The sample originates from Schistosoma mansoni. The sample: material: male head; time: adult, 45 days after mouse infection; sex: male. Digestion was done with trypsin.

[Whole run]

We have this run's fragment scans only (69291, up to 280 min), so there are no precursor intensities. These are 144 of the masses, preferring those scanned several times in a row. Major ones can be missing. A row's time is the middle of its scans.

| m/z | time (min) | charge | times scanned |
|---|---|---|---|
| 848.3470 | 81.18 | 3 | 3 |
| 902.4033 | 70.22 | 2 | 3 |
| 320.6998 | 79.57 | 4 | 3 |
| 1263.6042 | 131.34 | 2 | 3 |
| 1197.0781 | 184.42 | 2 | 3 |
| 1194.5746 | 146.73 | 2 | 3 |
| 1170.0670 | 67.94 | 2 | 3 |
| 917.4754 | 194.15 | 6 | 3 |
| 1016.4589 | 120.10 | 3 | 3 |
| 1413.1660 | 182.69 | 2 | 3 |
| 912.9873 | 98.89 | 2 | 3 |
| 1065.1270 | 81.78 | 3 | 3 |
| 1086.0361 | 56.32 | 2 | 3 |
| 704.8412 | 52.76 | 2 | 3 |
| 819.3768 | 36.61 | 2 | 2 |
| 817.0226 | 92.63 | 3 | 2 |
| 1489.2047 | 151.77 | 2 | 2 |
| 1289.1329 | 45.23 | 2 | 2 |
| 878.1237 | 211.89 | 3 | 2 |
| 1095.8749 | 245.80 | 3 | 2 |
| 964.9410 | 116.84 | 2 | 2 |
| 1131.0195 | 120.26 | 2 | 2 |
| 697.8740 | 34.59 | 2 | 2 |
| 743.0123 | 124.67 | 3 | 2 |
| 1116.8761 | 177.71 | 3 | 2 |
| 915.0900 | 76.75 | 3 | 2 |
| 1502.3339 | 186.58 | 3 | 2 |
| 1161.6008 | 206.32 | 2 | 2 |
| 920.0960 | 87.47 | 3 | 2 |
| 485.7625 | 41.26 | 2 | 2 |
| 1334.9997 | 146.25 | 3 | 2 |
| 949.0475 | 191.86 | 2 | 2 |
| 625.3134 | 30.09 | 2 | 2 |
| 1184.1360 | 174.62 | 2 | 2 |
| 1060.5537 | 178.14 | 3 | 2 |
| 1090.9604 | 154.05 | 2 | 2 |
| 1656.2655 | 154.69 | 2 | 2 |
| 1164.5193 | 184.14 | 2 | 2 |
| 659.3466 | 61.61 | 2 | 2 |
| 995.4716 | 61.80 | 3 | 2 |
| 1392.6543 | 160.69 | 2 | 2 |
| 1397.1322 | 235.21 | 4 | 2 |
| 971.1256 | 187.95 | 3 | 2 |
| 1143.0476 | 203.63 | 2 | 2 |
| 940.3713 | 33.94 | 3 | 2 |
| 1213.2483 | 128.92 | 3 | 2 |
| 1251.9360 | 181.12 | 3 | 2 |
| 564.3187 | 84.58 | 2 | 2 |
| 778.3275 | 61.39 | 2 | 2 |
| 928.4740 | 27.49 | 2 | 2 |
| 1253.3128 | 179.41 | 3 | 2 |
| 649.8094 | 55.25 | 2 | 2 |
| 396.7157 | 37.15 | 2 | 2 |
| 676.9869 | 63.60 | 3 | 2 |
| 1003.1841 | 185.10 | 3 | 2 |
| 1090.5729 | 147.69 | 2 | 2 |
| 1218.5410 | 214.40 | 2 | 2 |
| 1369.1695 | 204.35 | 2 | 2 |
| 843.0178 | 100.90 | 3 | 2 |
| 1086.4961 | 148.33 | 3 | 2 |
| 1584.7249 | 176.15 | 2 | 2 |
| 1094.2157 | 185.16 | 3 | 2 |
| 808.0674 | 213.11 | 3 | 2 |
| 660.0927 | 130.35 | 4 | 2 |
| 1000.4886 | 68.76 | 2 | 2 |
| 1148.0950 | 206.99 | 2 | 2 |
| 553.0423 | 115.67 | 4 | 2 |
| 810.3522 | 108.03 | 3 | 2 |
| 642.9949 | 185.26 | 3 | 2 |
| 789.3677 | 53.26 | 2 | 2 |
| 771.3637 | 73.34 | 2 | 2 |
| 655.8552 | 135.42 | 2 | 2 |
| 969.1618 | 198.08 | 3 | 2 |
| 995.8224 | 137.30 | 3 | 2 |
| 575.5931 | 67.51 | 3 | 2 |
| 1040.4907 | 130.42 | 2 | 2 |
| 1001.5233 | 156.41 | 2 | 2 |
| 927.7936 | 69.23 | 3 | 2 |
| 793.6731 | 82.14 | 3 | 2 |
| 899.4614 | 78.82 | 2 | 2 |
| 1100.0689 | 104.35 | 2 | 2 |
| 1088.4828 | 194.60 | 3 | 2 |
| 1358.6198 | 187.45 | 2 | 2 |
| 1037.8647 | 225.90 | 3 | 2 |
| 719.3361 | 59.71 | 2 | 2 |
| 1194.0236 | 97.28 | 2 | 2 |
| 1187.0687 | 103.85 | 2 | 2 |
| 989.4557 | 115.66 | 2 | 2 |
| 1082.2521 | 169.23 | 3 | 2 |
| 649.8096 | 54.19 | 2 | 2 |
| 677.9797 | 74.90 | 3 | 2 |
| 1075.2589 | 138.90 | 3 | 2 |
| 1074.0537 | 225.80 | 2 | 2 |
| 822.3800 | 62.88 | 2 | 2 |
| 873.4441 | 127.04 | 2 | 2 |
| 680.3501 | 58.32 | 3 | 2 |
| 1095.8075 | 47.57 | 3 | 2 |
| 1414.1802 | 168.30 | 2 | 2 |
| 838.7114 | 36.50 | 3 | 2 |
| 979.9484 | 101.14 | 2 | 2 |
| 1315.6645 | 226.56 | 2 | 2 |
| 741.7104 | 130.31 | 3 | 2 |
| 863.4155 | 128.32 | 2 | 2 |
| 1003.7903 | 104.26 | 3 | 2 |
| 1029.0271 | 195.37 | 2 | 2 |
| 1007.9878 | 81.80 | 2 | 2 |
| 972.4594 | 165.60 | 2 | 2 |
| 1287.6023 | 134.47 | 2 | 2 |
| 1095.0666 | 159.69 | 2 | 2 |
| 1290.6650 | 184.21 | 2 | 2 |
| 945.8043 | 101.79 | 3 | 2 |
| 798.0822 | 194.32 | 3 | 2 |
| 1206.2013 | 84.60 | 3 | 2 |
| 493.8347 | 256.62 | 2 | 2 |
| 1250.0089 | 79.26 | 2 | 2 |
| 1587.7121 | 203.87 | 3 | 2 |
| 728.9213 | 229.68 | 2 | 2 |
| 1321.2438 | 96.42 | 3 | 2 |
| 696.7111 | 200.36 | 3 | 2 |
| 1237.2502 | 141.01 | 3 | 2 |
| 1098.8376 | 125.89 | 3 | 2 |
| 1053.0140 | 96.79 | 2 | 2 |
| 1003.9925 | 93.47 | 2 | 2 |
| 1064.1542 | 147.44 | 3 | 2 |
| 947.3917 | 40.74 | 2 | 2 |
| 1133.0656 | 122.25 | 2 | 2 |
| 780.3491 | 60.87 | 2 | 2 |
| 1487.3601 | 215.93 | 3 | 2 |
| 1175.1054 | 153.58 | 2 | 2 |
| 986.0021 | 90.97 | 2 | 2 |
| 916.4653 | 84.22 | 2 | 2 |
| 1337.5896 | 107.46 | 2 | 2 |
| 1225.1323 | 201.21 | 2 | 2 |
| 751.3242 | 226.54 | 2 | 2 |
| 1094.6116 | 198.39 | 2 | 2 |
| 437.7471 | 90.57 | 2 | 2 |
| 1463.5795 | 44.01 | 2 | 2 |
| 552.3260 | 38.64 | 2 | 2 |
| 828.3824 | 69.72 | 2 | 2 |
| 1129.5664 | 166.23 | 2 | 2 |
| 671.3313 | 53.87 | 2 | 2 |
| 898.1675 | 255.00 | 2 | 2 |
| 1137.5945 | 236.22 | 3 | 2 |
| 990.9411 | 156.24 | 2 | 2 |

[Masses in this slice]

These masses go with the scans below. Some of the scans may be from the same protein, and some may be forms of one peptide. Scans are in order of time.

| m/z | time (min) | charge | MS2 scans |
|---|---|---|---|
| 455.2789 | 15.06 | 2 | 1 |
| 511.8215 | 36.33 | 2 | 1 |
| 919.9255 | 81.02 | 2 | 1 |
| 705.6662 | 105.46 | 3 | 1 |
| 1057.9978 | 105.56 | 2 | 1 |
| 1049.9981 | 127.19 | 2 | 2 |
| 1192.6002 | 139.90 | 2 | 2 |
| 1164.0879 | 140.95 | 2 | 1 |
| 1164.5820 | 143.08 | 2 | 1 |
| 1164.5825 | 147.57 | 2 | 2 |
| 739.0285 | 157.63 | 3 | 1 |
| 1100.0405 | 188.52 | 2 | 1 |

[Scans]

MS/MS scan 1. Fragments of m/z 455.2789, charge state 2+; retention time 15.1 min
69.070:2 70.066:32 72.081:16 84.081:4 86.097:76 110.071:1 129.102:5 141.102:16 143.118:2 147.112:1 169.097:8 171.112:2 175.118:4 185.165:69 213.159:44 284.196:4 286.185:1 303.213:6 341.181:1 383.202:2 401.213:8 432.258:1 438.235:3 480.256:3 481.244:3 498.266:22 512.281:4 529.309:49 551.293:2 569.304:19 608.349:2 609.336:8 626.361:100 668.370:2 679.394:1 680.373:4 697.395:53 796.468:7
Matched peaks: y1 +K (147.11); y2 +R (303.21); y3 +E (432.26); y4 +P (529.31); y5 +P (626.36); y6 +A (697.40); y7 +V (796.47); b2 +IV (213.16); b3 +A (284.20); y1-H2O (129.10); y2-NH3 (286.19); y4-NH3 (512.28); y5-H2O (608.35); y5-NH3 (609.34); y6-H2O (679.39); y6-NH3 (680.37); a2 (185.17); int AP-CO (141.10); int VA-CO (143.12); int AP (169.10); int VA (171.11); int PER (383.20); int PPER (480.26); imm. P (70.07); imm. V (72.08); imm. K-NH3 (84.08); imm. L/I (86.10)
Peptide matches:
#1 IVAPPERK - 0.99
Source protein: Actin-2 (P53471)

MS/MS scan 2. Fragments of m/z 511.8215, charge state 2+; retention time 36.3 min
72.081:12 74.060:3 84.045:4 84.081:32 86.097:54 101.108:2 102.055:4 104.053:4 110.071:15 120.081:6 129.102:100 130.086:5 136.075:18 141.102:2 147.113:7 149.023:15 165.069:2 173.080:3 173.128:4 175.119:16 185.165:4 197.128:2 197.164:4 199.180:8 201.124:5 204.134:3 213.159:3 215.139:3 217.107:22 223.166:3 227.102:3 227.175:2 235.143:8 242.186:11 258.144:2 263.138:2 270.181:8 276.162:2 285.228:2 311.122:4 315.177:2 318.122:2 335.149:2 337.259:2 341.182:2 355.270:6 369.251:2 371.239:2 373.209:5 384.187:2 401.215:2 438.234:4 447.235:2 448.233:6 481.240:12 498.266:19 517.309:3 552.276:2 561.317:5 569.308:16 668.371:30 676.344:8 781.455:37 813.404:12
Matched peaks: y1 +R (175.12); y3 +PE (401.22); y4 +P (498.27); y5 +A (569.31); y6 +V (668.37); y7 +I (781.46); b2 +IK (242.19); b3 +I (355.27); y3-NH3 (384.19); y4-NH3 (481.24); y5-NH3 (552.28); b3-H2O (337.26); imm. V (72.08); imm. E-H2O (84.05); imm. K-NH3 (84.08); imm. L/I (86.10); imm. K (101.11); imm. E (102.06)
Peptide matches:
#1 IKIVAPPER - 0.99
Source protein: Actin-2 (P53471)

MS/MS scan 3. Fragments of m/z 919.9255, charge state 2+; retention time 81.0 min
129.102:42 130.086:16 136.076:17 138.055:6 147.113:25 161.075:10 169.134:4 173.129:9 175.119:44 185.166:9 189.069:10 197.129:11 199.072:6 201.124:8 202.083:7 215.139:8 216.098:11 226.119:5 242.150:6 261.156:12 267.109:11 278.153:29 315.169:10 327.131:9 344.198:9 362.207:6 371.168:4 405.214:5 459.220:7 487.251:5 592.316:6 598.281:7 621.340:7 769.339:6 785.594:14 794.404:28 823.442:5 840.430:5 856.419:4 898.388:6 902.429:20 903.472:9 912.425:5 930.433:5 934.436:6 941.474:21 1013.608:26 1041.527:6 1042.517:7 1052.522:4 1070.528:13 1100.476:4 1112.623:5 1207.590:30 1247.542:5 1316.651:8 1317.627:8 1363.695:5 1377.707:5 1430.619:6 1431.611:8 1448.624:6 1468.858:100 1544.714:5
Matched peaks: y1 +K (147.11); y2 +M (278.15); y5 +NSI (592.32); y7 +TF (840.43); y8 +T (941.47); y9 +E (1070.53); y10 +H (1207.59); y12 +GV (1363.70); b2 +GM (189.07); b8 (769.34); b9 +E (898.39); b11 +TT (1100.48); b12 +F (1247.54); b14 +NS (1448.62); y1-H2O (129.10); y1-NH3 (130.09); y9-H2O (1052.52); b14-H2O (1430.62); b14-NH3 (1431.61); a2 (161.08); int SAG (216.10); int NSI (315.17)
Peptide matches:
#1 GMESAGVHETTFNSIMK - 0.99
Source protein: Actin-2 (P53471)

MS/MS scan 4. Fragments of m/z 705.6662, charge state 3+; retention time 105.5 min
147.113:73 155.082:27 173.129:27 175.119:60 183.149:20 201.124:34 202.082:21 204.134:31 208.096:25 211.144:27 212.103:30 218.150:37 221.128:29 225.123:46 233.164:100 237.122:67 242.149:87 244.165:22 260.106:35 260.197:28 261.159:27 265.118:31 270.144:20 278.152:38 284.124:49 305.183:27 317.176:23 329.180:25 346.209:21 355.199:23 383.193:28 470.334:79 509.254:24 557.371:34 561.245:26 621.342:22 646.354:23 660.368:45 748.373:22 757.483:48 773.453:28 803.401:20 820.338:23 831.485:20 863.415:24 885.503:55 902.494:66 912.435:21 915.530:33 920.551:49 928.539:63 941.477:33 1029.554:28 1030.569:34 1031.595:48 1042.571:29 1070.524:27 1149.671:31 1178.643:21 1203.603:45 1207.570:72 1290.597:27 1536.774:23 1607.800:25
Compared with scan 3, the neutral mass is about 276.14 Da heavier. The peaks in common include that scan's y1, y2, y8, y9 and y10.
Matched peaks: y1 +K (147.11); y2 +M (278.15); y8 (941.48); y9 +E (1070.52); y10 +H (1207.57); b2 +FL (261.16); a2 (233.16)
Peptide matches:
#1 FLGM(ox)ESAGVHETTFNSIMK - 0.90
Source protein: Actin-2 (P53471)

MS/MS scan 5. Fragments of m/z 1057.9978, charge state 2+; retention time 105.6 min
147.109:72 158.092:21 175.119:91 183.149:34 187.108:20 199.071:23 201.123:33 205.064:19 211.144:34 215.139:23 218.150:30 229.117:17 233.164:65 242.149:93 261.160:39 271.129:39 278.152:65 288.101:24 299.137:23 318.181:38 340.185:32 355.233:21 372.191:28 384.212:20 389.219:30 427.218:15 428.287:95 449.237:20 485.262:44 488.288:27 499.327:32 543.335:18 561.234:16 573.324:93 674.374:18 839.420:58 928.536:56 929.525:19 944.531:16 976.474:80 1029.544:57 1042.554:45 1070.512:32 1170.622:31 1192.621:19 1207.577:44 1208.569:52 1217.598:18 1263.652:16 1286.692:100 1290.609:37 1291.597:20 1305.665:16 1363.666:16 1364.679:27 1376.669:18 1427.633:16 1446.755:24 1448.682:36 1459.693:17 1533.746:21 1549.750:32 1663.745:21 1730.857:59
The same neutral mass as scan 4, in a different charge state and at about the same time. Shared peaks include that scan's b2, y2, y9 and y10.
Matched peaks: y2 +MK (278.15); y9 (1070.51); y10 +H (1207.58); y12 +GV (1363.67); b2 +FL (261.16); b3 +G (318.18); a2 (233.16)
Peptide matches:
#1 FLGM(ox)ESAGVHETTFNSIMK - 0.85
#2 anything else - 0.15
Source protein: Actin-2 (P53471)

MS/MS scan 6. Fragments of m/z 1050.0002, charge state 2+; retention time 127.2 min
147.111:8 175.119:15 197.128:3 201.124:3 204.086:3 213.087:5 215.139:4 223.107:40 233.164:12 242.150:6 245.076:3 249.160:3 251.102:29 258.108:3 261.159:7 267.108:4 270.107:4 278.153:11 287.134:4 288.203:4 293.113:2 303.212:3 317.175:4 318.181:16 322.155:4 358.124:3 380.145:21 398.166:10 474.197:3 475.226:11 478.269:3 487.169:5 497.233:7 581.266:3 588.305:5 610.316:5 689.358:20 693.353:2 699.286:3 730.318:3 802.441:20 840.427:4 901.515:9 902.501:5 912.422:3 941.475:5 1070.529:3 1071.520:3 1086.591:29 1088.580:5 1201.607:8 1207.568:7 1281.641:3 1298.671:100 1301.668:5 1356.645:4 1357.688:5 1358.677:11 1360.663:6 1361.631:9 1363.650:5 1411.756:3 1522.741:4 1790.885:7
Relative to scan 4, the neutral mass is about 15.99 Da lighter. Shared peaks include scan 4's b2, y1, y2, y8 and y10.
Matched peaks: y1 +K (147.11); y2 +M (278.15); y4 +SI (478.27); y7 +TFN (840.43); y8 +T (941.48); y10 +HE (1207.57); b2 +FL (261.16); b3 +G (318.18); a2 (233.16)
Peptide matches:
#1 FLGMESAGVHETTFNSIMK - 0.90
Source protein: Actin-2 (P53471)

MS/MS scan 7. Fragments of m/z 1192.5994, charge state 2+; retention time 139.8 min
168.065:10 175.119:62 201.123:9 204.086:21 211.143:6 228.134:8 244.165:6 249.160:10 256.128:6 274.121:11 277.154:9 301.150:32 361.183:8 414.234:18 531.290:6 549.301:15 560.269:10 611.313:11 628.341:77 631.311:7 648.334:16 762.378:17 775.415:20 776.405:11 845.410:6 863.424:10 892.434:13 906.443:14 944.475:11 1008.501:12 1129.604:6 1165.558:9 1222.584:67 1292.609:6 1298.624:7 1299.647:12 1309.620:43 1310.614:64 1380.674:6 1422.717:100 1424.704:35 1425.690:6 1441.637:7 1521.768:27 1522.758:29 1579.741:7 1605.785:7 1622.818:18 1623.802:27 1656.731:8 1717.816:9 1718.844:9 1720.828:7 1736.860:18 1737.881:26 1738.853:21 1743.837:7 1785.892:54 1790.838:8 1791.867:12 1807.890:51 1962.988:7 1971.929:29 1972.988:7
Matched peaks: y1 +R (175.12); y3 +AD (361.18); y5 +GI (531.29); y6 +P (628.34); y7 +F (775.42); y8 +M (906.44); y11 +GTT (1165.56); y12 +G (1222.58); y13 +S (1309.62); y15 +VL (1521.77); y16 +T (1622.82); y17 +N (1736.86); y18 +A (1807.89); b2 +(cam)-KD (301.15); b3 +L (414.23); b5 +YA (648.33); b6 +N (762.38); b7 +T (863.42); y6-NH3 (611.31); y16-NH3 (1605.79); y17-H2O (1718.84); b4-NH3 (560.27); b5-NH3 (631.31); b7-H2O (845.41); b8-H2O (944.48); b16-H2O (1738.85); int TV (201.12); int LY-CO (249.16); int LY (277.15); y13+i (1310.61); y15+i (1522.76)
Peptide matches:
#1 (cam)-KDLYANTVLSGGTTMFPGIADR - 0.70
#2 anything else - 0.30
Source protein: Actin-2 (P53471), if the peptide is right

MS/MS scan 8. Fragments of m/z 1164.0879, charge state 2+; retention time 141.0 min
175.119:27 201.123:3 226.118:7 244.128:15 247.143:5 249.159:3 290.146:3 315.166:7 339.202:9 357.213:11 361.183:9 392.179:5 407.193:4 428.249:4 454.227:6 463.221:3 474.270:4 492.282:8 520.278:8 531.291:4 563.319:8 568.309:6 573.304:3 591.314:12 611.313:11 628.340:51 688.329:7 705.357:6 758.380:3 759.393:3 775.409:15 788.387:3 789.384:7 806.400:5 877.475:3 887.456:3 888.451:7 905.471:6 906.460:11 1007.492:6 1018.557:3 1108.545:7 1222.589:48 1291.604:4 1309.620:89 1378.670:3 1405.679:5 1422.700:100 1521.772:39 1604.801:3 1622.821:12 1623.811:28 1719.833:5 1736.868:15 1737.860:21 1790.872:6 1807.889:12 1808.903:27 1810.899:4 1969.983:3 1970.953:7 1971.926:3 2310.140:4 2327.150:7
Matched peaks: y1 +R (175.12); y2 +D (290.15); y3 +A (361.18); y4 +I (474.27); y5 +G (531.29); y6 +P (628.34); y7 +F (775.41); y9 +TM (1007.49); y10 +T (1108.55); y12 +GG (1222.59); y13 +S (1309.62); y14 +L (1422.70); y15 +V (1521.77); y16 +T (1622.82); y17 +N (1736.87); y18 +A (1807.89); y19 +Y (1970.95); b2 +KD (244.13); b3 +L (357.21); b4 +Y (520.28); b5 +A (591.31); b6 +N (705.36); b7 +T (806.40); b8 +V (905.47); b9 +L (1018.56); y6-NH3 (611.31); y7-NH3 (758.38); y13-H2O (1291.60); y14-NH3 (1405.68); y16-H2O (1604.80); y17-NH3 (1719.83); y18-NH3 (1790.87); b2-H2O (226.12); b3-H2O (339.20); b5-H2O (573.30); b6-NH3 (688.33); b7-H2O (788.39); b7-NH3 (789.38); b8-H2O (887.46); b8-NH3 (888.45); a4 (492.28); a5 (563.32); a8 (877.48); int TV (201.12); int NTV (315.17); int DLY (392.18); int NTVL (428.25); int PGIAD (454.23); int DLYA (463.22); y17+i (1737.86)
Peptide matches:
#1 KDLYANTVLSGGTTMFPGIADR - 0.99
Source protein: Actin-2 (P53471)

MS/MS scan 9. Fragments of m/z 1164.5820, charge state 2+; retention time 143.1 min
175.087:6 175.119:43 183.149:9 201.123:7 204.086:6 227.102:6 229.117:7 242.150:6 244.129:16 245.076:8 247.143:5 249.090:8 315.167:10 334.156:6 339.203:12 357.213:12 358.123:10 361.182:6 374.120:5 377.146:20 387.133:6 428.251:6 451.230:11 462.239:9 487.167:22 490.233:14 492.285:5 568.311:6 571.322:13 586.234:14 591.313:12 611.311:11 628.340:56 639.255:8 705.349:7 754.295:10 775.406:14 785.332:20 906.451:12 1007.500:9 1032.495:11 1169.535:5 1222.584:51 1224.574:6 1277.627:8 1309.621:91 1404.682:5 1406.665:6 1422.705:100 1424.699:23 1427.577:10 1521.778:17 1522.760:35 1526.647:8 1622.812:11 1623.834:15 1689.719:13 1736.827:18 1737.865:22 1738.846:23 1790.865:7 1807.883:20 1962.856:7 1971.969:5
Matched peaks: y1 +R (175.12); y3 +AD (361.18); y6 +PGI (628.34); y7 +F (775.41); y8 +M (906.45); y9 +T (1007.50); y12 +GGT (1222.58); y13 +S (1309.62); y14 +L (1422.71); y15 +V (1521.78); y16 +T (1622.81); y18 +AN (1807.88); b2 +KD (244.13); b3 +L (357.21); b5 +YA (591.31); b6 +N (705.35); y6-NH3 (611.31); y18-NH3 (1790.87); b2-NH3 (227.10); b3-H2O (339.20); b14-NH3 (1404.68); int TV (201.12); int DL (229.12); int GIA (242.15); int NTV (315.17); int NTVL (428.25)
Peptide matches:
#1 KDLYANTVLSGGTTMFPGIADR selected as M+1 - 0.75
#2 KDLYAN(deam)TVLSGGTTMFPGIADR - 0.15
Source protein: Actin-2 (P53471)

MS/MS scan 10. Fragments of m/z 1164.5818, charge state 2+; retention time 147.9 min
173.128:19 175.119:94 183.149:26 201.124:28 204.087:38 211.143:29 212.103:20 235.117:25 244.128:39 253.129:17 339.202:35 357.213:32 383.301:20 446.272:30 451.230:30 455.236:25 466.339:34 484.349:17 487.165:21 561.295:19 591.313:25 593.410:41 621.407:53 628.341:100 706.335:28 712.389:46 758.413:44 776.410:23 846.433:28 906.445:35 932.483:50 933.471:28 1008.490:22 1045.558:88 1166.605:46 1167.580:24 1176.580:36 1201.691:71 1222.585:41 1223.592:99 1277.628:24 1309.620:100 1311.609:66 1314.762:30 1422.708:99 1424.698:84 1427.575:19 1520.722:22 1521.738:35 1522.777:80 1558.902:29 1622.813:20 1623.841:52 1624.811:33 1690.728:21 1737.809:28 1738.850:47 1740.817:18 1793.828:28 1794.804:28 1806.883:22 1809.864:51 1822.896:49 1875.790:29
Compared with scan 8, the neutral mass is about 0.99 Da heavier. The peaks in common include that scan's b2, b3, b5, y1, y6, y12, y13 and y16. Moved by the same mass: scan 8's b6 to 706.34, b8 to 906.45.
Matched peaks: y1 +R (175.12); y6 (628.34); y12 (1222.59); y13 +S (1309.62); y16 +TVL (1622.81); b2 +KD (244.13); b3 +L (357.21); b5 +YA (591.31); b6 +N(deam) (706.34); b8 +TV (906.45); b14 (1422.71); b3-H2O (339.20)
Peptide matches:
#1 KDLYAN(deam)TVLSGGTTMFPGIADR - 0.85
#2 anything else - 0.15
Source protein: Actin-2 (P53471)

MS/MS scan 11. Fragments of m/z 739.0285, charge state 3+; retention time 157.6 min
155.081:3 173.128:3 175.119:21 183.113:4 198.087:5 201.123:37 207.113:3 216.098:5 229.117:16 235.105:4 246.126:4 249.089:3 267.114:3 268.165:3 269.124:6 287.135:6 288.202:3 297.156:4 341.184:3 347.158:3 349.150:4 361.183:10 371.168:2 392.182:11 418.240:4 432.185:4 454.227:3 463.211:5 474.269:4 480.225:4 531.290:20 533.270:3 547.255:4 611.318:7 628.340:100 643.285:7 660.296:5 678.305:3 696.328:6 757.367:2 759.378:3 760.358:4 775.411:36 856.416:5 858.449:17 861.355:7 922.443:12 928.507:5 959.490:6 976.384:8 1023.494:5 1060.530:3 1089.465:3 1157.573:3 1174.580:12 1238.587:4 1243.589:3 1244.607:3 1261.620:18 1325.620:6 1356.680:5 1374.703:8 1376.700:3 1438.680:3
Relative to scan 8, the neutral mass is about 112.10 Da lighter. Recurring here: scan 8's y1, y3, y4, y5, y6 and y7.
Matched peaks: y1 +R (175.12); y3 +AD (361.18); y4 +I (474.27); y5 +G (531.29); y6 +P (628.34); y7 +F (775.41); y8 +M(ox) (922.44); y9 +T (1023.49); y12 +GGT (1238.59); y13 +S (1325.62); y14 +L (1438.68); b2 +DL (229.12); b3 +Y (392.18); b4 +A (463.21); b6 +NT (678.31); y6-NH3 (611.32); y8-CH4SO (858.45); y13-CH4SO (1261.62); y14-CH4SO (1374.70); b6-H2O (660.30); b7-H2O (759.38); b7-NH3 (760.36); b9-H2O (959.49); b12-H2O (1174.58); a2 (201.12); int PG (155.08); int NT-H2O (198.09); int NT (216.10); int TM(ox) (249.09); int PGI (268.17); int ANT-H2O (269.12); int ANT (287.14); int YAN (349.15); int PGIAD (454.23)
Peptide matches:
#1 DLYANTVLSGGTTM(ox)FPGIADR - 0.99
Source protein: Actin-2 (P53471)

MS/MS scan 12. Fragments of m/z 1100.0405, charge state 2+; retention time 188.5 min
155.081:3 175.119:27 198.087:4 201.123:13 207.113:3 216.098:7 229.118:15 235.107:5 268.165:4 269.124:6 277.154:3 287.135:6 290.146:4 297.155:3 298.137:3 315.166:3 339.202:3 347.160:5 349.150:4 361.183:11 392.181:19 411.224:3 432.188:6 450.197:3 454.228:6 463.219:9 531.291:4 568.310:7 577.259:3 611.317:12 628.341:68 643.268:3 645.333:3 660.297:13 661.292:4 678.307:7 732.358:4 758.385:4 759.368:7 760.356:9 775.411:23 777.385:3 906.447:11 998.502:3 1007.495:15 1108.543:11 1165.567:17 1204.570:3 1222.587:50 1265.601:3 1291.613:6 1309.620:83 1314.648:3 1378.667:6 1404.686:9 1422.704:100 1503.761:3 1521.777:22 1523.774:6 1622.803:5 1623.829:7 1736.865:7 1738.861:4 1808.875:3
Compared with scan 11, the neutral mass is about 16.00 Da lighter. The peaks in common include that scan's b3, b4, b6, y1, y3, y5, y6 and y7. Shifted by that mass: that scan's y8 to 906.45, y9 to 1007.50, y12 to 1222.59, y13 to 1309.62, y14 to 1422.70.
Matched peaks: y1 +R (175.12); y2 +D (290.15); y3 +A (361.18); y5 +GI (531.29); y6 +P (628.34); y7 +F (775.41); y8 +M (906.45); y9 +T (1007.50); y10 +T (1108.54); y11 +G (1165.57); y12 +G (1222.59); y13 +S (1309.62); y14 +L (1422.70); y15 +V (1521.78); y17 +NT (1736.87); b2 +DL (229.12); b3 +Y (392.18); b4 +A (463.22); b5 +N (577.26); b6 +T (678.31); b7 +V (777.39); y6-NH3 (611.32); y7-NH3 (758.39); y12-H2O (1204.57); y13-H2O (1291.61); y14-H2O (1404.69); y15-H2O (1503.76); b6-H2O (660.30); b7-H2O (759.37); b7-NH3 (760.36); a2 (201.12); int PG (155.08); int NT-H2O (198.09); int YA-CO (207.11); int NT (216.10); int YA (235.11); int PGI (268.17); int ANT-H2O (269.12); int LY (277.15); int ANT (287.14); int NTV-H2O (297.16); int NTV (315.17); int PGIA (339.20); int YAN (349.15); int YANT (450.20); int PGIAD (454.23)
Peptide matches:
#1 DLYANTVLSGGTTMFPGIADR - 0.99
Source protein: Actin-2 (P53471)

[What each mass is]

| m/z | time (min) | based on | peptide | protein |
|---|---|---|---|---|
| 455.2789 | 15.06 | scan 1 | IVAPPERK | Actin-2 (P53471) |
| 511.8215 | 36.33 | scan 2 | IKIVAPPER | Actin-2 (P53471) |
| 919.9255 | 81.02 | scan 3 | GMESAGVHETTFNSIMK | Actin-2 (P53471) |
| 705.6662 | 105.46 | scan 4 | FLGM(ox)ESAGVHETTFNSIMK | Actin-2 (P53471) |
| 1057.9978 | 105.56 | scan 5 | FLGM(ox)ESAGVHETTFNSIMK | Actin-2 (P53471) |
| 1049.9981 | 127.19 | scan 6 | FLGMESAGVHETTFNSIMK | Actin-2 (P53471) |
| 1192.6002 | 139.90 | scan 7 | (cam)-KDLYANTVLSGGTTMFPGIADR (uncertain) | Actin-2 (P53471), if the peptide is right |
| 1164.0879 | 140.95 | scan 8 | KDLYANTVLSGGTTMFPGIADR | Actin-2 (P53471) |
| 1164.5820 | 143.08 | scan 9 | KDLYANTVLSGGTTMFPGIADR selected as M+1 (uncertain) | Actin-2 (P53471) |
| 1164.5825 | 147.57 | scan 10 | KDLYAN(deam)TVLSGGTTMFPGIADR | Actin-2 (P53471) |
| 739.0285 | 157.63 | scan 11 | DLYANTVLSGGTTM(ox)FPGIADR | Actin-2 (P53471) |
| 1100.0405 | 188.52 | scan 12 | DLYANTVLSGGTTMFPGIADR | Actin-2 (P53471) |

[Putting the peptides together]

- Scans 1, 2, 3, 4, 5, 6, 8, 9, 10, 11 and 12: 6 peptides of Actin-2 (P53471). These scans cover residues 267-285, 292-313 and 328-337 of its 376 residues. Scan 7 may belong here too.